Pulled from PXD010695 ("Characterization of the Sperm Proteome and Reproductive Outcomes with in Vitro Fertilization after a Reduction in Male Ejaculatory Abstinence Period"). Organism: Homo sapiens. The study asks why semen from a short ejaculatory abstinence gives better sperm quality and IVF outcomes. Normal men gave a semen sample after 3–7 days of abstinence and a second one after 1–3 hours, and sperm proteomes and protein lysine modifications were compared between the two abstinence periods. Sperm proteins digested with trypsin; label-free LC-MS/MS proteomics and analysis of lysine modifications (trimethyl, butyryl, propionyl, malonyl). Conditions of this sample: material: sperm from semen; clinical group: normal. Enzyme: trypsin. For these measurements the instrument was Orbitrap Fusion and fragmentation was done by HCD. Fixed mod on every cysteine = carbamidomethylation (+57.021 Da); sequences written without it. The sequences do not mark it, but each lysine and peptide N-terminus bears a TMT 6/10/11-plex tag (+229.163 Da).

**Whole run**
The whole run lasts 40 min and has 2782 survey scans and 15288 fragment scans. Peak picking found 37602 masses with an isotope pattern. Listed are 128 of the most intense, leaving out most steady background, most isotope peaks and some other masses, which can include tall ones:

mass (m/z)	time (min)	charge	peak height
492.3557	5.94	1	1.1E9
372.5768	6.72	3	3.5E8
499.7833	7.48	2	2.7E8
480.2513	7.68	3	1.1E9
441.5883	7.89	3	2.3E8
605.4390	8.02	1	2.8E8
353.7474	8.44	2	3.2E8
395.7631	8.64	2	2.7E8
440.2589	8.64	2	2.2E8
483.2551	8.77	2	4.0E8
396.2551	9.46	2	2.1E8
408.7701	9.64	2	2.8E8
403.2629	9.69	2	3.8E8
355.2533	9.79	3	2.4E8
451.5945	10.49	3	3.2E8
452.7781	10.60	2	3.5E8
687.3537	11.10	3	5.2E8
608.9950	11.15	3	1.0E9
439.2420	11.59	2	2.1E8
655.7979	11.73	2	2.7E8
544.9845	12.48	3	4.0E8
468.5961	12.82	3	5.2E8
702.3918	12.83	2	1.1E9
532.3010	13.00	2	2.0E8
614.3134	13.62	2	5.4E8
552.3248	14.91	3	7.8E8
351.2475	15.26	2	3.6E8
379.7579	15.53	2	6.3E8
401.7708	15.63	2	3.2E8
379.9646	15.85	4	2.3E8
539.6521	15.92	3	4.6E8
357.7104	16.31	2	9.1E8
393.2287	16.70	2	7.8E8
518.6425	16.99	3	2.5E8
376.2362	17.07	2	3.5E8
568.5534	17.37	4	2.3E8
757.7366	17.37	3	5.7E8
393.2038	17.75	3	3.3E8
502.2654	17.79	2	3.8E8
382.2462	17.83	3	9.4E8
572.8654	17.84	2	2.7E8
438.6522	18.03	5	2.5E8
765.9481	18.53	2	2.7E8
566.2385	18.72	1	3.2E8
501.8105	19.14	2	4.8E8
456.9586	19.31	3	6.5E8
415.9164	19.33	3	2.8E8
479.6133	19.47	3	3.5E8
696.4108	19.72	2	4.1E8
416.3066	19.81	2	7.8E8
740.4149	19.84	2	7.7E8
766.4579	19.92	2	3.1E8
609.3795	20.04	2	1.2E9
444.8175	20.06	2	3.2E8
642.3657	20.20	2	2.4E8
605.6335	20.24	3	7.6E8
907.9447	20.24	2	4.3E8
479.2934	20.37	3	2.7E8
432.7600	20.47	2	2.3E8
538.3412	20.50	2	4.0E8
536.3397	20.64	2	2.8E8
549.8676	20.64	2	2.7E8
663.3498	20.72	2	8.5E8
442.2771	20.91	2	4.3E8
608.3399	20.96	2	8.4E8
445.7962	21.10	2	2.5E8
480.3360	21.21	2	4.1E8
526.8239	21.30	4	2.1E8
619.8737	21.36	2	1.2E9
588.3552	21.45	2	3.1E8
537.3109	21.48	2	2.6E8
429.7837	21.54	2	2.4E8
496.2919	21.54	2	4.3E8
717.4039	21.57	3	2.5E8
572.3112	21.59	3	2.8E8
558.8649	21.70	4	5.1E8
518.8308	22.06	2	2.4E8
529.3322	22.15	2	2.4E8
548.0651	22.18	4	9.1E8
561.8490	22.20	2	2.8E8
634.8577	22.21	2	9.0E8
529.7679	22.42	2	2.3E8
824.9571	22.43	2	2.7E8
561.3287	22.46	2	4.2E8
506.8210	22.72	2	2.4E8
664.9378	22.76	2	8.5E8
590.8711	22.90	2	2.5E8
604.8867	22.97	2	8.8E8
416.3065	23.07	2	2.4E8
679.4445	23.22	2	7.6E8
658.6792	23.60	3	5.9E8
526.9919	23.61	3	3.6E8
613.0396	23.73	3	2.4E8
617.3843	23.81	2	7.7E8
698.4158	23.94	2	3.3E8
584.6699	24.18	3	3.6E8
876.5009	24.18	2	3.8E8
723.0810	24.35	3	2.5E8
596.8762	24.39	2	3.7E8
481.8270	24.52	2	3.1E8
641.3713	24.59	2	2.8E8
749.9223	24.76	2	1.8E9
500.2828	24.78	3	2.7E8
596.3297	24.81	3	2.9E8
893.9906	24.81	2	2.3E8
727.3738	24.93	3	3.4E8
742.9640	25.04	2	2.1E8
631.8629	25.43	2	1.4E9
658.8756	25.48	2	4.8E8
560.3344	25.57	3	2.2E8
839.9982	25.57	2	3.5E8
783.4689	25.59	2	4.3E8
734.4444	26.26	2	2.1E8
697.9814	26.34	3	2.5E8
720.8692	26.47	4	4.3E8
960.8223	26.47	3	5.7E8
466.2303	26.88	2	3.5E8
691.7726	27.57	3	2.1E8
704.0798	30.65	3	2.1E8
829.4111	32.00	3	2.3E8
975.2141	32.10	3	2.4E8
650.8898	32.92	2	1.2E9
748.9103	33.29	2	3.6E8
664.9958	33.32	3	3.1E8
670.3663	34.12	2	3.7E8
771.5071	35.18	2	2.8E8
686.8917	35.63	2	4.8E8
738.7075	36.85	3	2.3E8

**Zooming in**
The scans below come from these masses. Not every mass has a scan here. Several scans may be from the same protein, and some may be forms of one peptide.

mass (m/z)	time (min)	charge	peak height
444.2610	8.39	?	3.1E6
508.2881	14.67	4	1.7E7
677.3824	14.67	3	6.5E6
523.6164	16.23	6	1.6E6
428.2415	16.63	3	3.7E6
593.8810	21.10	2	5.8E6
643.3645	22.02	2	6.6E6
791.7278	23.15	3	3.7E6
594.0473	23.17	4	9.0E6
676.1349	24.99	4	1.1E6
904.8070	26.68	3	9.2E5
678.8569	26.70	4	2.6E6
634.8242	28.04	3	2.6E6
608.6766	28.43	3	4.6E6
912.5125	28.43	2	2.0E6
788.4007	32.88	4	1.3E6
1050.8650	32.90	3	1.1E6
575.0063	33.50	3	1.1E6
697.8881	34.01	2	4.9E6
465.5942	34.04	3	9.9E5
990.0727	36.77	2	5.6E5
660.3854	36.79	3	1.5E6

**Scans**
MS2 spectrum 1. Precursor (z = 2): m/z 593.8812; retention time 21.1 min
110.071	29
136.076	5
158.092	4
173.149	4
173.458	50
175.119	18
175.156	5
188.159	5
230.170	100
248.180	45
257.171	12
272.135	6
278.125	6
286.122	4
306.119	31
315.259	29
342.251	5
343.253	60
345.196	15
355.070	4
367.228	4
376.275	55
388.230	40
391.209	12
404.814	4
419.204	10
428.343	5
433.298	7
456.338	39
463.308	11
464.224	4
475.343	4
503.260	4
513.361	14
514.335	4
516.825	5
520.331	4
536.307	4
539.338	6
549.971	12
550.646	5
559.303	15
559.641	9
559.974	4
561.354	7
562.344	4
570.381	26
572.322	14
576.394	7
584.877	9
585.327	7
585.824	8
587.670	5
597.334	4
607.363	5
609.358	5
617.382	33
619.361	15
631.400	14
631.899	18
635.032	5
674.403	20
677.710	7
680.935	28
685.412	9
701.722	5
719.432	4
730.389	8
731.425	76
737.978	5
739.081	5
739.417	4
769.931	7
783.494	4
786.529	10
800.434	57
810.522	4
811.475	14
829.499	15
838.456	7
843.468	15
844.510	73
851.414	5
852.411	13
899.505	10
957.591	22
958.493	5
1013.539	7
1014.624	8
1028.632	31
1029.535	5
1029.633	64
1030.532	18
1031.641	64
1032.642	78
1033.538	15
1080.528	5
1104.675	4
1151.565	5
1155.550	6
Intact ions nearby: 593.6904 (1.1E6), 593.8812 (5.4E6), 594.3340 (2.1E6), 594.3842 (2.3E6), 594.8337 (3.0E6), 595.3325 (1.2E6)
Identified fragments: y1 +K at 376.275, y2 +S at 463.308, y3 +G at 520.331, y4 +P at 617.382, y5 +G at 674.403, y6 +G at 731.425, y7 +L at 844.510, b1 +L at 343.253, b2 +L at 456.338, b3 +G at 513.361, b4 +G at 570.381, a1 at 315.259, a2 at 428.343, prec-H2O++ at 584.877, cleaved tag at 230.170
Matches:
- LLGGPGSK [almost certain, 99%]
Protein: (3R)-3-hydroxyacyl-CoA dehydrogenase (HSD17B8, Q92506)

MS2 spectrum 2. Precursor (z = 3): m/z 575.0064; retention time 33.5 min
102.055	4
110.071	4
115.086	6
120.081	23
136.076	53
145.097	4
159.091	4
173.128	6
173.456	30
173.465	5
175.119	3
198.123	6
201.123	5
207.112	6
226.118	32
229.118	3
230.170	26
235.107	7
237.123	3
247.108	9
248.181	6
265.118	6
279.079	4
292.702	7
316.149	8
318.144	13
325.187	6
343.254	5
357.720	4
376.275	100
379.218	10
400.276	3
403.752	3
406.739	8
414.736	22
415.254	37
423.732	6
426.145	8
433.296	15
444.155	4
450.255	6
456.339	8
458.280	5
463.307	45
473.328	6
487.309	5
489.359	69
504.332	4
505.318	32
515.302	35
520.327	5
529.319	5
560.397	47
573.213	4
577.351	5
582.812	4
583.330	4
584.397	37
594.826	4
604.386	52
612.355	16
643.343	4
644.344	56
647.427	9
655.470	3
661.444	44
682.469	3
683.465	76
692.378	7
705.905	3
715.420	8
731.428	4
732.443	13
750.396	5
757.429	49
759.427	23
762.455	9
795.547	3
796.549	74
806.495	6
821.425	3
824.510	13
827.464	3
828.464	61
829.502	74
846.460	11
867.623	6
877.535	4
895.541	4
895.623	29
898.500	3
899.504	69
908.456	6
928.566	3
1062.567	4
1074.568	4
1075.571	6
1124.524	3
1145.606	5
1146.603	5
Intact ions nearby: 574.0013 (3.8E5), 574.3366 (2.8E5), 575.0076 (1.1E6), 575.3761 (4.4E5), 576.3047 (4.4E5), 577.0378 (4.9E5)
Identified fragments: y1 +K at 376.275, y2 +L at 489.359, y3 +A at 560.397, y4 +T at 661.444, y5 +Y at 824.510, y6 +A at 895.541, b2 +DL at 458.280, b3 +A at 529.319, b4 +D at 644.344, b5 +L at 757.429, b6 +A at 828.464, b7 +A at 899.504, b8 +Y at 1062.567, y5-H2O at 806.495, y5-H2O++ at 403.752, y6-H2O at 877.535, b9-H2O at 1145.606, immonium Y at 136.076, cleaved tag at 230.170, b9-H2O iso1 at 1146.603
Matches:
- DLADLAAYTALK [almost certain, 98%]
Protein: Laminin subunit alpha-5 (LAMA5, O15230)

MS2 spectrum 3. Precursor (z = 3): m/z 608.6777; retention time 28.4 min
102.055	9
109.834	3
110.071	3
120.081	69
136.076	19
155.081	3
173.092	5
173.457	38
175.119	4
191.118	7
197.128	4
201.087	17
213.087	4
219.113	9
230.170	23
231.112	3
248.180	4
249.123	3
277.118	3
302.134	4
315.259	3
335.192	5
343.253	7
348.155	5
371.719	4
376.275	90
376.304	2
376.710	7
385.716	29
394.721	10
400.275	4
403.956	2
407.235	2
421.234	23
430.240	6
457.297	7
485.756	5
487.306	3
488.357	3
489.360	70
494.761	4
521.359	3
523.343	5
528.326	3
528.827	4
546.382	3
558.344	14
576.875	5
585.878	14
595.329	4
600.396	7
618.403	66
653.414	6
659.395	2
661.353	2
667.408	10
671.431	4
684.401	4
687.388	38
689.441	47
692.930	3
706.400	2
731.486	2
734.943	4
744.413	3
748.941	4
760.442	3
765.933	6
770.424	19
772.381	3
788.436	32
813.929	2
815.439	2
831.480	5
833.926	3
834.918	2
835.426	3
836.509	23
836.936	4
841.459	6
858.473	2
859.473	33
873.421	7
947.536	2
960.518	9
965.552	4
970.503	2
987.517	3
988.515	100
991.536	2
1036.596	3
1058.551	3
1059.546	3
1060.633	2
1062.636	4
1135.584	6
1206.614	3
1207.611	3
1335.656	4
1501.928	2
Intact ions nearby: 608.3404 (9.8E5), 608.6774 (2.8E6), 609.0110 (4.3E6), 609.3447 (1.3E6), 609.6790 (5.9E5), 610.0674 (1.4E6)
Identified fragments: y1 +K at 376.275, y2 +L at 489.360, y3 +E at 618.403, y4 +A at 689.441, y5 +F at 836.509, y6 +E at 965.552, y7 +A at 1036.596, b2 +GL at 400.275, b3 +G at 457.297, b4 +T at 558.344, b5 +E at 687.388, b6 +T at 788.436, b7 +A at 859.473, b8 +E at 988.515, b9 +F at 1135.584, b10 +A at 1206.614, b11 +E at 1335.656, y3-H2O at 600.396, y4-H2O at 671.431, y6-H2O at 947.536, b6-H2O at 770.424, b7-H2O at 841.459, b8-H2O at 970.503, a5 at 659.395, a6 at 760.442, a7 at 831.480, a8 at 960.518, int(TA-H2O) at 155.081, int(TA) at 173.092, int(FA-CO) at 191.118, int(AE) at 201.087, int(FA) at 219.113, int(EF-CO) at 249.123, int(EF) at 277.118, int(ETA) at 302.134, int(AEF) at 348.155, immonium E at 102.055, immonium F at 120.081, cleaved tag at 230.170, b10 iso1 at 1207.611
Matches:
- GLGTETAEFAELK [almost certain, 99%]
Protein: CAP-Gly domain-containing linker protein 1 (CLIP1, P30622)

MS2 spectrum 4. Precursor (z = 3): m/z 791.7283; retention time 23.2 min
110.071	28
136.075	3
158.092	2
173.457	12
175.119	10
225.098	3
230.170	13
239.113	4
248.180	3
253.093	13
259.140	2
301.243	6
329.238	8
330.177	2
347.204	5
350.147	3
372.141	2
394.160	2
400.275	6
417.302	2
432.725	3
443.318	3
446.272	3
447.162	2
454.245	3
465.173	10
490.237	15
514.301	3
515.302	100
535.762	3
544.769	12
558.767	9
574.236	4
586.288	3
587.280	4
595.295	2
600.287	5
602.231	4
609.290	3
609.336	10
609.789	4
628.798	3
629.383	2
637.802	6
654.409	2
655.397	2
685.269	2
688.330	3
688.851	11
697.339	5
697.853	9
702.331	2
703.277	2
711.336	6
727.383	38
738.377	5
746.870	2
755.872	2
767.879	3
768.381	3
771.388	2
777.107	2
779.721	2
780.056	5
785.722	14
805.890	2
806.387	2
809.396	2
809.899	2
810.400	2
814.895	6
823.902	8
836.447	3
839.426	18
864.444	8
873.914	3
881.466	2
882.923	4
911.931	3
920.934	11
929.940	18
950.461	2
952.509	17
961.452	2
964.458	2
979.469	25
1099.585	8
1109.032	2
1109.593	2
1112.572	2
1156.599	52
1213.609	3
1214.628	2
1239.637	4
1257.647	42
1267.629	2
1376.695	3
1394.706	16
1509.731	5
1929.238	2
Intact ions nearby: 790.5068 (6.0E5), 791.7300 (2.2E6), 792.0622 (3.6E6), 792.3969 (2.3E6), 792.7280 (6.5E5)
Identified fragments: y1 +R at 175.119, y3 +AT at 347.204, y4 +V at 446.272, y5 +Y at 609.336, y6 +E at 738.377, y7 +T at 839.426, y8 +L at 952.509, y9 +F at 1099.585, y10 +G at 1156.599, y11 +T at 1257.647, y12 +H at 1394.706, y12++ at 697.853, y13 +D at 1509.731, y14++ +H at 823.902, y16++ +PD at 929.940, b1 +V at 329.238, b2 +A at 400.275, b3 +D at 515.302, b5 +PD at 727.383, b6 +H at 864.444, b6++ at 432.725, b7 +D at 979.469, b7++ at 490.237, b8++ +H at 558.767, b9++ +T at 609.290, b10++ +G at 637.802, b11++ +F at 711.336, b12++ +L at 767.879, b14++ +TE at 882.923, b15++ +Y at 964.458, y1-NH3 at 158.092, y2-NH3 at 259.140, y3-NH3 at 330.177, y11-H2O at 1239.637, y12-H2O at 1376.695, y12-H2O++ at 688.851, y14-H2O++ at 814.895, y16-H2O++ at 920.934, b7-H2O at 961.452, b9-H2O++ at 600.287, b10-H2O++ at 628.798, b11-H2O++ at 702.331, b13-H2O++ at 809.396, b14-H2O++ at 873.914, a1 at 301.243, a6 at 836.447, prec-H2O+++ at 785.722, int(DH-CO) at 225.098, int(HT) at 239.113, int(DH) at 253.093, int(PDH) at 350.147, int(TEY) at 394.160, int(DPDH) at 465.173, int(PDHDH) at 602.231, int(PDHDHT) at 703.277, immonium H at 110.071, immonium Y at 136.075, cleaved tag at 230.170, b9++ iso1 at 609.789, b12++ iso1 at 768.381, b13-H2O++ iso1 at 809.899, b13-H2O++ iso2 at 810.400
Matches:
- VADPDHDHTGFLTEYVATR [almost certain, 99%]
Protein: Mitogen-activated protein kinase 1 (MAPK1, P28482)

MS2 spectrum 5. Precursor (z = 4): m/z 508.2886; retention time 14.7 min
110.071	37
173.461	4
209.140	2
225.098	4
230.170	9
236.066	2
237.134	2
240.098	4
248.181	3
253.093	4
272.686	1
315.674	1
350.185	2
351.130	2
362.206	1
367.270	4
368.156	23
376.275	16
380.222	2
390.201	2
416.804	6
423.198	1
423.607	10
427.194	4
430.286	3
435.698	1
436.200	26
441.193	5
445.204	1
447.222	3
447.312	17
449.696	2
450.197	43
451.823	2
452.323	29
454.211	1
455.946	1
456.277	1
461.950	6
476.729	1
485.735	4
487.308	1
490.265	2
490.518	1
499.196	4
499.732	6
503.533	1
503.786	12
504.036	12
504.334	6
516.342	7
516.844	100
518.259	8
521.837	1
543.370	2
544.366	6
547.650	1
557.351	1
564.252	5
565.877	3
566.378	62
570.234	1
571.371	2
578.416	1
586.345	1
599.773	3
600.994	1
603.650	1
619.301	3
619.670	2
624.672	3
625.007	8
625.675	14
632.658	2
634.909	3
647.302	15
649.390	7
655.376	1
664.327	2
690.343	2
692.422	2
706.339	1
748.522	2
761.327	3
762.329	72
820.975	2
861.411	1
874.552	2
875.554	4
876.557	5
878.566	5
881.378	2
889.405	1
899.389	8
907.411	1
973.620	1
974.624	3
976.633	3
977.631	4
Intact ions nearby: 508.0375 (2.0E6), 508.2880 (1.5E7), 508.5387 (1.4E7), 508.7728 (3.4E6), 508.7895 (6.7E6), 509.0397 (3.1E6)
Identified fragments: y1 +K at 376.275, y2++ +K at 367.270, y3++ +V at 416.804, y4++ +A at 452.323, y5++ +E at 516.844, y6++ +V at 566.378, y7++ +H at 634.909, y7+++ at 423.607, y8++ +D at 692.422, y8+++ at 461.950, y11++ +GAE at 820.975, y11+++ at 547.650, b1 +C at 390.201, b2 +G at 447.222, b3 +A at 518.259, b4 +E at 647.302, b5 +D at 762.329, b6 +H at 899.389, b6++ at 450.197, b7++ +V at 499.732, b8++ +E at 564.252, b9++ +A at 599.773, b6-H2O at 881.378, b6-H2O++ at 441.193, a1 at 362.206, a3 at 490.265, prec-H2O++++ at 503.786, prec-NH3++++ at 504.036, int(HV-CO) at 209.140, int(DH-CO) at 225.098, int(HV) at 237.134, int(DH) at 253.093, immonium H at 110.071, cleaved tag at 230.170
Matches:
- CGAEDHVEAVKK [almost certain, 99%]
Protein: Alanyl-tRNA editing protein Aarsd1 (AARSD1, Q9BTE6)

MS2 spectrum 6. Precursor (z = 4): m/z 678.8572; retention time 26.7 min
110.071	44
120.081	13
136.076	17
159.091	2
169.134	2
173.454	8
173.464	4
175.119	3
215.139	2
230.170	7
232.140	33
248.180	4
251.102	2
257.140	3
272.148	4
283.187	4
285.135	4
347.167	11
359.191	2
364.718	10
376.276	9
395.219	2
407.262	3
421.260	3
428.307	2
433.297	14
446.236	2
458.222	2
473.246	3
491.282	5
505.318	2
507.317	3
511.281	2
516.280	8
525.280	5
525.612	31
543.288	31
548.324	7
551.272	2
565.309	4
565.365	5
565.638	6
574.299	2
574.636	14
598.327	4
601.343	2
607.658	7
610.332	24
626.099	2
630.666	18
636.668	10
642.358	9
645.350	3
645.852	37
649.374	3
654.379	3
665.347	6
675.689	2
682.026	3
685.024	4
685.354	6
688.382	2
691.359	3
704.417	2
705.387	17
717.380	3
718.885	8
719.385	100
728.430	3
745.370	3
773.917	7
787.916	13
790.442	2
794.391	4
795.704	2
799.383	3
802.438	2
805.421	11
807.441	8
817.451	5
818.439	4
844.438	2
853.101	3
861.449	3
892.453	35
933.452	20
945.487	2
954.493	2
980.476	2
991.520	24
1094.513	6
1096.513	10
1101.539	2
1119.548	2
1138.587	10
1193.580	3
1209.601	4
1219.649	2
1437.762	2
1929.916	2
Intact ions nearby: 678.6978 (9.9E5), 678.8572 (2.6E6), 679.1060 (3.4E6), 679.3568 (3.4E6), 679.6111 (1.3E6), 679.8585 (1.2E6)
Identified fragments: y1 +R at 175.119, y2 +G at 232.140, y3 +N(deam) at 347.167, y4 +V at 446.236, y5 +P at 543.288, y5++ at 272.148, y6 +V at 642.358, y7 +Y at 805.421, y8 +S at 892.453, y9 +V at 991.520, y10 +F at 1138.587, b7 at 1219.649, b7++ at 610.332, b8++ +A at 645.852, b9 +F at 1437.762, b9++ at 719.385, b10++ +H at 787.916, b10+++ at 525.612, b11++ +F at 861.449, b11+++ at 574.636, b12+++ +V at 607.658, b13++ +S at 954.493, b13+++ at 636.668, b13-H2O++ at 945.487, int(SY) at 251.102, int(FH-CO) at 257.140, int(FH) at 285.135, immonium H at 110.071, immonium F at 120.081, immonium Y at 136.076, cleaved tag at 230.170
Matches:
- TSAKEEDAFHFVSYVPVN(deam)GR [almost certain, 99%]
Protein: Ubiquitin carboxyl-terminal hydrolase isozyme L5 (UCHL5, Q9Y5K5)

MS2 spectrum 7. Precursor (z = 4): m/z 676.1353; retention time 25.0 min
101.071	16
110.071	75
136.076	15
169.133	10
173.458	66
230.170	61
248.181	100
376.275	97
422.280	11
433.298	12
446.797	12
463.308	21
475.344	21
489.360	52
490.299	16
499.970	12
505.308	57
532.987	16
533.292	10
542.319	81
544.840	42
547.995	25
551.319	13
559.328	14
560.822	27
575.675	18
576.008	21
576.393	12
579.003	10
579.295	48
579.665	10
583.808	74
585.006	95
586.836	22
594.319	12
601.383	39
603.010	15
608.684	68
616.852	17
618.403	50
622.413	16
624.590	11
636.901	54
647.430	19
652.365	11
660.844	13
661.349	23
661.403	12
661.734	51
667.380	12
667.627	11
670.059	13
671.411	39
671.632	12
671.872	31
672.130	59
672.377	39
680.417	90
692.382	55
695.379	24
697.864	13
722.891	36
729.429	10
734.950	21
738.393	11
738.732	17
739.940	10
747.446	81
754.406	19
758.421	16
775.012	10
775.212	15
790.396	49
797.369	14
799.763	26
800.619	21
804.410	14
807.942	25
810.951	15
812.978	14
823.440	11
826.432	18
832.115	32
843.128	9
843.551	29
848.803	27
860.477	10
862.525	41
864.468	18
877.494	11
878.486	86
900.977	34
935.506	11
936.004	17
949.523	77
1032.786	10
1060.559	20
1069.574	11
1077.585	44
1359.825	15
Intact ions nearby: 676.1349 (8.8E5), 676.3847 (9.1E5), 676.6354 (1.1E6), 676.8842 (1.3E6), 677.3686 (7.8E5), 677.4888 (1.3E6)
Identified fragments: y1 +K at 376.275, y2 +L at 489.360, y3 +E at 618.403, y4 +E at 747.446, y5 +M at 878.486, y6 +A at 949.523, y7 +Q at 1077.585, b6++ at 544.840, b7++ +I at 601.383, b8++ +A at 636.901, b9 +S at 1359.825, b9++ at 680.417, b11++ +HQ at 812.978, b11+++ at 542.319, b12+++ +Q at 585.006, b13+++ +A at 608.684, b14+++ +M at 652.365, b15+++ +E at 695.379, b16+++ +E at 738.393, y4-H2O at 729.429, y5-H2O at 860.477, y7-NH3 at 1060.559, y8-H2O++ at 594.319, b9-H2O++ at 671.411, b10-H2O++ at 739.940, prec-H2O++++ at 671.632, prec-NH3++++ at 671.872, immonium Q at 101.071, immonium H at 110.071, cleaved tag at 230.170, b16+++ iso1 at 738.732
Matches:
- SKLETAIASHQQAMEELK [almost certain, 99%]
Protein: CAP-Gly domain-containing linker protein 1 (CLIP1, P30622)

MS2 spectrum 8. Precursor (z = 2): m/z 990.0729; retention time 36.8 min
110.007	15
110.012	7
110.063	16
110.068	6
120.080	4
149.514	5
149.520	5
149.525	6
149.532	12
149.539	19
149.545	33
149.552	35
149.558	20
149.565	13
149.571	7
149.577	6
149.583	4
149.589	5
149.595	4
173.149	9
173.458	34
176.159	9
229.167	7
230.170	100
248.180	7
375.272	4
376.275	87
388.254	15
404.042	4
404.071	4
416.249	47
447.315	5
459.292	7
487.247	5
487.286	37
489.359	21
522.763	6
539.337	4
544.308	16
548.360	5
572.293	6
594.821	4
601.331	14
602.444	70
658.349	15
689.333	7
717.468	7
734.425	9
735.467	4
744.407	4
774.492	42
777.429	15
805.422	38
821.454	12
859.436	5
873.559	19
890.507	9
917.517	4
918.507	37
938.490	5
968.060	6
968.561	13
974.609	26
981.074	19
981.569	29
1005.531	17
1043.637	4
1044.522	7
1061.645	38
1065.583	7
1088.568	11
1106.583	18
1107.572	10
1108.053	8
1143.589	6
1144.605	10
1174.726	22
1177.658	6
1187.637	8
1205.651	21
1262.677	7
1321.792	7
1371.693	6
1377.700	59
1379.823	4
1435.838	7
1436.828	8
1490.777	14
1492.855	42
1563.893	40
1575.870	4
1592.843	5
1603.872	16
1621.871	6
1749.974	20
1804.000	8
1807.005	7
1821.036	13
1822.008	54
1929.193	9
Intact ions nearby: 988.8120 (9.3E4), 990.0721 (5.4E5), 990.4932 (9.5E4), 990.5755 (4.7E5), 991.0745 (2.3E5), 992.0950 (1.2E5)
Identified fragments: y1 +K at 376.275, y2 +L at 489.359, y3 +L at 602.444, y4 +D at 717.468, y5 +G at 774.492, y6 +V at 873.559, y7 +T at 974.609, y8 +S at 1061.645, y9 +L at 1174.726, y10 +F at 1321.792, y12 +GG at 1435.838, y13 +G at 1492.855, y14 +A at 1563.893, b1 +W at 416.249, b2 +A at 487.286, b3 +G at 544.308, b4 +G at 601.331, b5 +G at 658.349, b6 +F at 805.422, b7 +L at 918.507, b8 +S at 1005.531, b9 +T at 1106.583, b10 +V at 1205.651, b11 +G at 1262.677, b12 +D at 1377.700, b13 +L at 1490.777, b14 +L at 1603.872, y8-H2O at 1043.637, b9-H2O at 1088.568, b10-H2O at 1187.637, a1 at 388.254, a2 at 459.292, a6 at 777.429, a7 at 890.507, a10 at 1177.658, a14 at 1575.870, prec-H2O++ at 981.074, immonium F at 120.080, cleaved tag at 230.170, prec-H2O++ iso1 at 981.569
Matches:
- WAGGGFLSTVGDLLK [almost certain, 99%]
Protein: Serine beta-lactamase-like protein LACTB, mitochondrial (LACTB, P83111)

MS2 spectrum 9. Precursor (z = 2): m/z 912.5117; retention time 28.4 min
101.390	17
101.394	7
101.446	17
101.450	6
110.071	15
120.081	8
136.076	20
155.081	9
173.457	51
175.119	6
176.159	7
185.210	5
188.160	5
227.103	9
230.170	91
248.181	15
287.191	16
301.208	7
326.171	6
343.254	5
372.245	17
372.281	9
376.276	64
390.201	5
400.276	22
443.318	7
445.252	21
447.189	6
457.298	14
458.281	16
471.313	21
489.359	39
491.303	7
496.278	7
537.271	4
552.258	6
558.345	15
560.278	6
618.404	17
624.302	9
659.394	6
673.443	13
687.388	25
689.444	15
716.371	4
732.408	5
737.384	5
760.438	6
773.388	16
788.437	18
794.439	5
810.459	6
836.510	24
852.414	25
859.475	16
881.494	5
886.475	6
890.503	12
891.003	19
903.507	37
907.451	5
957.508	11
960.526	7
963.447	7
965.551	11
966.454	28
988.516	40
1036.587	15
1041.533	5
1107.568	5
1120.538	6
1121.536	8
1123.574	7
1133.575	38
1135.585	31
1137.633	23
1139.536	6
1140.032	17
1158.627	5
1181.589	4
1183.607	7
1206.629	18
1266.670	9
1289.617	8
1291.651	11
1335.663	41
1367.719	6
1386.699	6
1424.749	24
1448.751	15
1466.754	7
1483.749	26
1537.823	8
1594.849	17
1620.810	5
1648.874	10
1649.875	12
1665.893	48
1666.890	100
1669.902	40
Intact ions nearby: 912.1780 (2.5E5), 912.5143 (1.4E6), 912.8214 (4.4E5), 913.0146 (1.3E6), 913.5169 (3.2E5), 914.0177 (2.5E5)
Same neutral mass as scan 3, at another charge and at about the same time. Shared peaks include that scan's b11, y1, y2, y3, y4, y5, y6 and y7.
Identified fragments: y1 +K at 376.276, y2 +L at 489.359, y3 +E at 618.404, y4 +A at 689.444, y5 +F at 836.510, y6 +E at 965.551, y7 +A at 1036.587, y8 +T at 1137.633, y9 +E at 1266.670, y10 +T at 1367.719, y11 +G at 1424.749, y12 +L at 1537.823, b1 +G at 287.191, b2 +L at 400.276, b3 +G at 457.298, b4 +T at 558.345, b5 +E at 687.388, b6 +T at 788.437, b7 +A at 859.475, b8 +E at 988.516, b9 +F at 1135.585, b10 +A at 1206.629, b11 +E at 1335.663, b12 +L at 1448.751, a2 at 372.281, a5 at 659.394, a6 at 760.438, a8 at 960.526, prec-H2O++ at 903.507, immonium F at 120.081, cleaved tag at 230.170
Matches:
- GLGTETAEFAELK [almost certain, 99%]
Protein: CAP-Gly domain-containing linker protein 1 (CLIP1, P30622)

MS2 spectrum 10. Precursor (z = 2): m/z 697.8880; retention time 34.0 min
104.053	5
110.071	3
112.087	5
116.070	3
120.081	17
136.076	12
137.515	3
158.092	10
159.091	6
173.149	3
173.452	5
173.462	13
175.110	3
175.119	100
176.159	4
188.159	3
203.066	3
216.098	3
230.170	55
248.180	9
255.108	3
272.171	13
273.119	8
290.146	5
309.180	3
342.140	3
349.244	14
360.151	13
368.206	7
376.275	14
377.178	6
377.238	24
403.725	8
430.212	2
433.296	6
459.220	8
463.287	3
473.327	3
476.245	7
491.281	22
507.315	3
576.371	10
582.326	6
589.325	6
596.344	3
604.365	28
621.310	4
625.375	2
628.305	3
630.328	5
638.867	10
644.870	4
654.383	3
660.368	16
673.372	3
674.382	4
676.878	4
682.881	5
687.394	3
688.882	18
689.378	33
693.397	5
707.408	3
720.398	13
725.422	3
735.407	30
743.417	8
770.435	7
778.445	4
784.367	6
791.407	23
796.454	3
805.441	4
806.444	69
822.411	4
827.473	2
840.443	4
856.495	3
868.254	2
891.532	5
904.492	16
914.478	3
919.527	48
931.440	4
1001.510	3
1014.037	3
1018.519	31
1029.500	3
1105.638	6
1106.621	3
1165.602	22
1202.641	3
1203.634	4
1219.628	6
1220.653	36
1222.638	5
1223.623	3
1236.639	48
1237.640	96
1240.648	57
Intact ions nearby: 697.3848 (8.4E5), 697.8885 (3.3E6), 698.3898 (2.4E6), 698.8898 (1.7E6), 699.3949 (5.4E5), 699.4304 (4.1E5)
Identified fragments: y1 +R at 175.119, y2 +D at 290.146, y3 +S at 377.178, y4 +V at 476.245, y5 +I at 589.325, y6 +A at 660.368, y7 +M at 791.407, y8 +L at 904.492, b1 +F at 377.238, b2 +N at 491.281, b3 +L at 604.365, b4 +M at 735.407, b5 +A at 806.444, b6 +I at 919.527, b9 +VSD at 1220.653, y1-NH3 at 158.092, y2-NH3 at 273.119, y3-NH3 at 360.151, y4-NH3 at 459.220, y9-NH3 at 1001.510, b9-H2O at 1202.641, b9-NH3 at 1203.634, a1 at 349.244, a2 at 463.287, a3 at 576.371, a4 at 707.408, a5 at 778.445, a6 at 891.532, prec-H2O++ at 688.882, prec-NH3++ at 689.378, int(SD) at 203.066, int(NLMA) at 430.212, immonium M at 104.053, immonium R-NH3 at 112.087, immonium F at 120.081, cleaved tag at 230.170
Matches:
- FNLMAIVSDR [almost certain, 99%]
Protein: Ubiquitin carboxyl-terminal hydrolase isozyme L5 (UCHL5, Q9Y5K5)

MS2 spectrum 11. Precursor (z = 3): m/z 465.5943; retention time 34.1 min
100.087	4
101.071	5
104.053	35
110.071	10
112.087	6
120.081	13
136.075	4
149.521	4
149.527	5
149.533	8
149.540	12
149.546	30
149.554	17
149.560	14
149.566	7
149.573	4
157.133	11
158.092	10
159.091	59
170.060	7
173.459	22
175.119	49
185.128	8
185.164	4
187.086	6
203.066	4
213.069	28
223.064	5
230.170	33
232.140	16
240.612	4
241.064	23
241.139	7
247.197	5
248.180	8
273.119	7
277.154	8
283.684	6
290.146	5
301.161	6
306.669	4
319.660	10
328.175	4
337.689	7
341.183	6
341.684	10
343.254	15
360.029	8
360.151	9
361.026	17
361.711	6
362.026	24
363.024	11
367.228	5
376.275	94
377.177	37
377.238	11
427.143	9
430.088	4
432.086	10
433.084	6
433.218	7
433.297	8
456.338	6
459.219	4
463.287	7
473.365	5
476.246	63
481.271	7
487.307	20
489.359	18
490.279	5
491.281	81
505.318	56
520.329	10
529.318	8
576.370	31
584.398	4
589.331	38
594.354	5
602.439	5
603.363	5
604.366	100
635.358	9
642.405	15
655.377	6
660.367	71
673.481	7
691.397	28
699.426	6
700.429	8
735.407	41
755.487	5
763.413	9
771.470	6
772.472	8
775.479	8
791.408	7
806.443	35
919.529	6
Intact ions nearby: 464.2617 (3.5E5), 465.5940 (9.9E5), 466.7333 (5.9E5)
Same neutral mass as scan 10, in a different charge state and at about the same time. Shared peaks include that scan's b6, y1, y2, y3, y4, y5, y6 and y7.
Identified fragments: y1 +R at 175.119, y2 +D at 290.146, y3 +S at 377.177, y4 +V at 476.246, y5 +I at 589.331, y6 +A at 660.367, y7 +M at 791.408, b1 +F at 377.238, b2 +N at 491.281, b3 +L at 604.366, b4 +M at 735.407, b5 +A at 806.443, b6 +I at 919.529, y1-NH3 at 158.092, y2-NH3 at 273.119, y3-NH3 at 360.151, y4-NH3 at 459.219, a2 at 463.287, a3 at 576.370, int(AI-CO) at 157.133, int(AI) at 185.128, int(SD) at 203.066, immonium M at 104.053, immonium R-NH3 at 112.087, immonium F at 120.081, cleaved tag at 230.170
Matches:
- FNLMAIVSDR [almost certain, 99%]
Protein: Ubiquitin carboxyl-terminal hydrolase isozyme L5 (UCHL5, Q9Y5K5)

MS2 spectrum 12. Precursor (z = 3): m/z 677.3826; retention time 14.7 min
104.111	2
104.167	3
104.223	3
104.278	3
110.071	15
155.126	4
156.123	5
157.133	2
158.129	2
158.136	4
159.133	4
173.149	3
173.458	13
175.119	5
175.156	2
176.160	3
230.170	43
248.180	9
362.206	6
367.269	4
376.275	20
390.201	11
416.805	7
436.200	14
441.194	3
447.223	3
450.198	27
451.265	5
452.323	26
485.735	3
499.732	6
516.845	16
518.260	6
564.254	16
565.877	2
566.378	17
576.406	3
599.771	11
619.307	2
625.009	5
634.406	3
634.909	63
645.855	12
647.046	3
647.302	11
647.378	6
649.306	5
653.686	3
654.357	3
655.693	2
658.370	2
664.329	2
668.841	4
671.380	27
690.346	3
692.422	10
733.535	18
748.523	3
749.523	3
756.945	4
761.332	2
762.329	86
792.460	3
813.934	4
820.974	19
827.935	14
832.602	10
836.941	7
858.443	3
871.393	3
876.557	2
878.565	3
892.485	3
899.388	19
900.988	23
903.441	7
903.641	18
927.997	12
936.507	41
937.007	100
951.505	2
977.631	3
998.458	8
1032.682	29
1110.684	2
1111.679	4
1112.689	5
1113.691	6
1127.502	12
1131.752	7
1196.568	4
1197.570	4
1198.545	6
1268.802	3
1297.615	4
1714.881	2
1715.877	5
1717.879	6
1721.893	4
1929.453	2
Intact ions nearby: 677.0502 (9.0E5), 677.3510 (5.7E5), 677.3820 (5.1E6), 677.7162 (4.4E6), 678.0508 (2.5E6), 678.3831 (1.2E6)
The same neutral mass as scan 5, in a different charge state and at about the same time. The peaks in common include that scan's y2++, y3++, y4++, y5++, y6++, y7++, y8++ and y11++.
Identified fragments: y1 +K at 376.275, y2 +K at 733.535, y2++ at 367.269, y3 +V at 832.602, y3++ at 416.805, y4 +A at 903.641, y4++ at 452.323, y5 +E at 1032.682, y5++ at 516.845, y6 +V at 1131.752, y6++ at 566.378, y7 +H at 1268.802, y7++ at 634.909, y8++ +D at 692.422, y9++ +E at 756.945, y10++ +A at 792.460, y11++ +G at 820.974, b1 +C at 390.201, b2 +G at 447.223, b3 +A at 518.260, b4 +E at 647.302, b5 +D at 762.329, b6 +H at 899.388, b6++ at 450.198, b7 +V at 998.458, b7++ at 499.732, b8 +E at 1127.502, b8++ at 564.254, b9 +A at 1198.545, b9++ at 599.771, b10 +V at 1297.615, b10++ at 649.306, b11++ +K at 827.935, b6-H2O++ at 441.194, a1 at 362.206, a4 at 619.307, a6 at 871.393, prec-H2O+++ at 671.380, immonium H at 110.071, cleaved tag at 230.170
Matches:
- CGAEDHVEAVKK [almost certain, 99%]
Protein: Alanyl-tRNA editing protein Aarsd1 (AARSD1, Q9BTE6)

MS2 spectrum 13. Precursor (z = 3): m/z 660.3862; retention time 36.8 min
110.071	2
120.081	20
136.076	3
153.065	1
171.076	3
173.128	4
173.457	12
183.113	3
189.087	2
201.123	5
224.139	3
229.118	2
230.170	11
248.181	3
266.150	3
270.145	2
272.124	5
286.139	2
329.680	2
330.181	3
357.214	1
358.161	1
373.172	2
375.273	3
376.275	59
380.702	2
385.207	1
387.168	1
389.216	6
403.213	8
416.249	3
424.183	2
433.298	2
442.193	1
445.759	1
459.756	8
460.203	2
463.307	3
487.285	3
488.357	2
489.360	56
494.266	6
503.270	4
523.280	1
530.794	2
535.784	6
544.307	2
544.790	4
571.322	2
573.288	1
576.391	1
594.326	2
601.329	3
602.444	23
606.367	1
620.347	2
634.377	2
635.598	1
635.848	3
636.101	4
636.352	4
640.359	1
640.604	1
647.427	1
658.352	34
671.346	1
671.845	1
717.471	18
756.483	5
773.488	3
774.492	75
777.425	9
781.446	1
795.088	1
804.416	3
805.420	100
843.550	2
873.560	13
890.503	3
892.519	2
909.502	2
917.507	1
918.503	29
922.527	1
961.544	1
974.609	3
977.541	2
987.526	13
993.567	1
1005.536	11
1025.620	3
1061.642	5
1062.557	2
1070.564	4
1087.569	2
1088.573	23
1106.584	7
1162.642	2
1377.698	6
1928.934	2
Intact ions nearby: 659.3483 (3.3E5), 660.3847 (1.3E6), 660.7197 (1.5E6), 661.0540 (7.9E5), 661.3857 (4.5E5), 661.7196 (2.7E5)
The same neutral mass as scan 8, in a different charge state and at about the same time. Recurring here: scan 8's y1, y2, y3, y4, y5, y6, y7 and y8.
Identified fragments: y1 +K at 376.275, y2 +L at 489.360, y3 +L at 602.444, y4 +D at 717.471, y5 +G at 774.492, y6 +V at 873.560, y7 +T at 974.609, y8 +S at 1061.642, b1 +W at 416.249, b2 +A at 487.285, b3 +G at 544.307, b4 +G at 601.329, b5 +G at 658.352, b6 +F at 805.420, b7 +L at 918.503, b8 +S at 1005.536, b9 +T at 1106.584, b12 +VGD at 1377.698, y5-H2O at 756.483, b8-H2O at 987.526, b9-H2O at 1088.573, a6 at 777.425, a7 at 890.503, a8 at 977.541, int(ST-H2O) at 171.076, int(LS-CO) at 173.128, int(LS-H2O) at 183.113, int(ST) at 189.087, int(LS) at 201.123, int(DL) at 229.118, int(VGD) at 272.124, int(GDL) at 286.139, int(TVGD) at 373.172, int(VGDL) at 385.207, immonium F at 120.081, cleaved tag at 230.170
Matches:
- WAGGGFLSTVGDLLK [almost certain, 99%]
Protein: Serine beta-lactamase-like protein LACTB, mitochondrial (LACTB, P83111)

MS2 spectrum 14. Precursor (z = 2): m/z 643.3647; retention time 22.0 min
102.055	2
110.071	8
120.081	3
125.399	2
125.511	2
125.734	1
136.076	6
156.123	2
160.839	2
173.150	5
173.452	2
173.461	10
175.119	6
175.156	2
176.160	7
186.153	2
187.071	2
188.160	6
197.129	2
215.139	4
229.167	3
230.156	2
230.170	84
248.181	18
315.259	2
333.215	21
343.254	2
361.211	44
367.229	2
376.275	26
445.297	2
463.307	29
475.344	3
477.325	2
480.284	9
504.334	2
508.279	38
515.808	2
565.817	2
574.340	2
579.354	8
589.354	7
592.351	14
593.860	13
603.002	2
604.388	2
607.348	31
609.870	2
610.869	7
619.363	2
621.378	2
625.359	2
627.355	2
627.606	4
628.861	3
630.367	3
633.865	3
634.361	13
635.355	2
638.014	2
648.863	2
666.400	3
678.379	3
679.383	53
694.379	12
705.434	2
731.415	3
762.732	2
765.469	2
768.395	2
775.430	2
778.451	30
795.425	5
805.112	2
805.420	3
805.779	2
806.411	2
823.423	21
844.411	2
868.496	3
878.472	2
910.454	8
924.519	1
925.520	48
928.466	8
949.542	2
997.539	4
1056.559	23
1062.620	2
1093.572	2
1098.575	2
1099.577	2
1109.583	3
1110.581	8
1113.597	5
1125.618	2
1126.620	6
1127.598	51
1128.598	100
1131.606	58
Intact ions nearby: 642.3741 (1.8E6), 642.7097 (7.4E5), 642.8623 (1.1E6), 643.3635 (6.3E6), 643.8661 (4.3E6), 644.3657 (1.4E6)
Identified fragments: y1 +K at 376.275, y2 +S at 463.307, y3 +E at 592.351, y4 +S at 679.383, y5 +V at 778.451, y6 +F at 925.520, b1 +M at 361.211, b2 +F at 508.279, b3 +V at 607.348, b4 +S at 694.379, b5 +E at 823.423, b6 +S at 910.454, y2-H2O at 445.297, y3-H2O at 574.340, a1 at 333.215, a2 at 480.284, a3 at 579.354, a5 at 795.425, prec-H2O++ at 634.361, immonium E at 102.055, immonium F at 120.081, cleaved tag at 230.170
Matches:
- MFVSESK [almost certain, 99%]
Protein: Protein XRP2 (RP2, O75695)

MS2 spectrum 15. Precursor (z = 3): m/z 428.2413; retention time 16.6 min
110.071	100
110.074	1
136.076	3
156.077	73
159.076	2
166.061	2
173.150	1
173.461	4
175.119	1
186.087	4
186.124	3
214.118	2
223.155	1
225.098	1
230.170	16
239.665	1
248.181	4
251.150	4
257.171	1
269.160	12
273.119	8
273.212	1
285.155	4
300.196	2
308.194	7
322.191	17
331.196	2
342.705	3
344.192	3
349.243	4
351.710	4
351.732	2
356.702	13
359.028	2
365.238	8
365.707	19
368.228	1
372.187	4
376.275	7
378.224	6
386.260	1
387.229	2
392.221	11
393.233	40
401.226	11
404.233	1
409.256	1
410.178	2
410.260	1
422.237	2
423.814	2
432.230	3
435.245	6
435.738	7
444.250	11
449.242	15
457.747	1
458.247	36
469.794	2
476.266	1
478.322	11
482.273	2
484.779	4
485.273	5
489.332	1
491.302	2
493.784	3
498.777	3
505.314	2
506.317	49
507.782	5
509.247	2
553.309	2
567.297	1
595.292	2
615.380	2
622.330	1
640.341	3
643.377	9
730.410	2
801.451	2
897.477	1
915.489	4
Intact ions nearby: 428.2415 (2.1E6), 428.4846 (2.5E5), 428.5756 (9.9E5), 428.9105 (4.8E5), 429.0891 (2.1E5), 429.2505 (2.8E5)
Identified fragments: y1 +H at 156.077, y2 +L at 269.160, y3 +V at 368.228, y4 +N at 482.273, y5 +A at 553.309, y6 +S at 640.341, y6+++ at 214.118, b1 +Y at 393.233, b2 +I at 506.317, b3 +H at 643.377, b3++ at 322.191, b4 +S at 730.410, b4++ at 365.707, b5 +A at 801.451, b5++ at 401.226, b6 +N at 915.489, b6++ at 458.247, b7++ +V at 507.782, y2-H2O at 251.150, y6-H2O at 622.330, b4-H2O++ at 356.702, b5-H2O++ at 392.221, b6-H2O at 897.477, b6-H2O++ at 449.242, b7-H2O++ at 498.777, a1 at 365.238, a2 at 478.322, a3 at 615.380, prec-H2O+++ at 422.237, int(SA) at 159.076, int(AN) at 186.087, int(HS) at 225.098, int(SAN) at 273.119, int(ANV) at 285.155, int(SANV) at 372.187, int(HSAN) at 410.178, immonium H at 110.071, immonium Y at 136.076, cleaved tag at 230.170
Matches:
- YIHSANVLH [almost certain, 99%]
Protein: Mitogen-activated protein kinase 1 (MAPK1, P28482) (or a close relative)

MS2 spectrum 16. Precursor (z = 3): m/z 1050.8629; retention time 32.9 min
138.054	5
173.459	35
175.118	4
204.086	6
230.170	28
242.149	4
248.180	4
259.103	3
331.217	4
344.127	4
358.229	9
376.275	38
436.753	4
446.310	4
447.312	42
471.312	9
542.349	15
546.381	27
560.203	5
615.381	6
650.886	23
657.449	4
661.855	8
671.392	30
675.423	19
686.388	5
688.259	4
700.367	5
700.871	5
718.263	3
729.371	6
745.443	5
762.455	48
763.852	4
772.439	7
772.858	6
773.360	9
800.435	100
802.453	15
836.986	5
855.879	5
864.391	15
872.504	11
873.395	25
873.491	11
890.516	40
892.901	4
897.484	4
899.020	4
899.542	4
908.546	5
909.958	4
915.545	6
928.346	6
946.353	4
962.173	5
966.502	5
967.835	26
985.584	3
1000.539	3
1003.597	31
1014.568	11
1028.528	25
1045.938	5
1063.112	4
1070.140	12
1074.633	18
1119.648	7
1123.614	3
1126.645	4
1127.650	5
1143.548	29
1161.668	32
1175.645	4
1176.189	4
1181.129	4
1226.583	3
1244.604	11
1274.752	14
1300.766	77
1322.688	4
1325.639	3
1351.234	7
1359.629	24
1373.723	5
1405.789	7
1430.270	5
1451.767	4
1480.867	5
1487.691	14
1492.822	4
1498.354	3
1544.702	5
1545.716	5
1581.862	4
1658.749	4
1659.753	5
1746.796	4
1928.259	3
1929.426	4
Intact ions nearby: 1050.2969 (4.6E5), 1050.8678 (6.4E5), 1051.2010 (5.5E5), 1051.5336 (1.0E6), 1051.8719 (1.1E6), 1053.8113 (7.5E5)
Identified fragments: y1 +K at 376.275, y2 +A at 447.312, y3 +V at 546.381, y4 +E at 675.423, y5 +S at 762.455, y6 +Q at 890.516, y7 +I at 1003.597, y8 +A at 1074.633, y9 +S at 1161.668, y10 +L at 1274.752, y11 +M at 1405.789, y12 +S at 1492.822, b1 +Q at 358.229, b2 +L at 471.312, b3 +A at 542.349, b4 +E at 671.392, b5 +E at 800.435, b6 +P at 897.484, b7 +M at 1028.528, b8 +D at 1143.548, b9 +T at 1244.604, b10 +D at 1359.629, b11 +Q at 1487.691, b12 +G at 1544.702, b13 +N at 1658.749, y6-H2O at 872.504, y6-NH3 at 873.491, y6-H2O++ at 436.753, y7-H2O at 985.584, b9-H2O at 1226.583, a5 at 772.439, a7 at 1000.539, int(IQ) at 242.149, int(GNS) at 259.103, int(PMD) at 344.127, int(PMDTD) at 560.203, int(PMDTDQ) at 688.259, cleaved tag at 230.170, b12 iso1 at 1545.716, b13 iso1 at 1659.753
Matches:
- QLAEEPMDTDQGNSMLSAIQSEVAK [almost certain, 99%]
Protein: a variant or close relative of Ubiquitin carboxyl-terminal hydrolase isozyme L5 (UCHL5, Q9Y5K5)

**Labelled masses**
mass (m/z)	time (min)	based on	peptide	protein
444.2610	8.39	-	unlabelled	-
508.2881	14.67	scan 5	CGAEDHVEAVKK	AARSD1
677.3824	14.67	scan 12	CGAEDHVEAVKK	AARSD1
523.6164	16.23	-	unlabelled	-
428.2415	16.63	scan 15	YIHSANVLH	MAPK1 (or a close relative)
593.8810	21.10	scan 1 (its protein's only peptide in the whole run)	LLGGPGSK	HSD17B8 (rests on one peptide)
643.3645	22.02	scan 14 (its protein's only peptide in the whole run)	MFVSESK	RP2 (rests on one peptide)
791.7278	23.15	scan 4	VADPDHDHTGFLTEYVATR	MAPK1
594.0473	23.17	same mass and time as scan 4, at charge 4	VADPDHDHTGFLTEYVATR	MAPK1
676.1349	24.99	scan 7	SKLETAIASHQQAMEELK	CLIP1
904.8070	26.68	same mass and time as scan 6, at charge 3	TSAKEEDAFHFVSYVPVN(deam)GR	UCHL5
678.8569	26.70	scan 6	TSAKEEDAFHFVSYVPVN(deam)GR	UCHL5
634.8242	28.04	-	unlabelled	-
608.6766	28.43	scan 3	GLGTETAEFAELK	CLIP1
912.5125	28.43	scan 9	GLGTETAEFAELK	CLIP1
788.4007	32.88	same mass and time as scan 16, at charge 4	QLAEEPMDTDQGNSMLSAIQSEVAK	a variant or close relative of UCHL5
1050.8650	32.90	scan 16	QLAEEPMDTDQGNSMLSAIQSEVAK	a variant or close relative of UCHL5
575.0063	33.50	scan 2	DLADLAAYTALK	LAMA5
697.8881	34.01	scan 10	FNLMAIVSDR	UCHL5
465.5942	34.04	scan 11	FNLMAIVSDR	UCHL5
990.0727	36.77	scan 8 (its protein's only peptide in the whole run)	WAGGGFLSTVGDLLK	LACTB (rests on one peptide)
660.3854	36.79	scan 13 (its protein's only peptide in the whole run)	WAGGGFLSTVGDLLK	LACTB (rests on one peptide)

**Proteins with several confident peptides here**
- Scans 3, 7 and 9: 2 peptides of CAP-Gly domain-containing linker protein 1 (CLIP1, P30622). These scans cover residues 625-642 and 648-660 of its 1438 residues.
- Scans 4 and 15: 2 peptides of Mitogen-activated protein kinase 1 (MAPK1, P28482). These scans cover residues 139-147 and 173-191 of its 360 residues. 1 of the peptides could also come from a close relative.
- Scans 6, 10, 11 and 16: 3 peptides of Ubiquitin carboxyl-terminal hydrolase isozyme L5 (UCHL5, Q9Y5K5) or of its close relatives.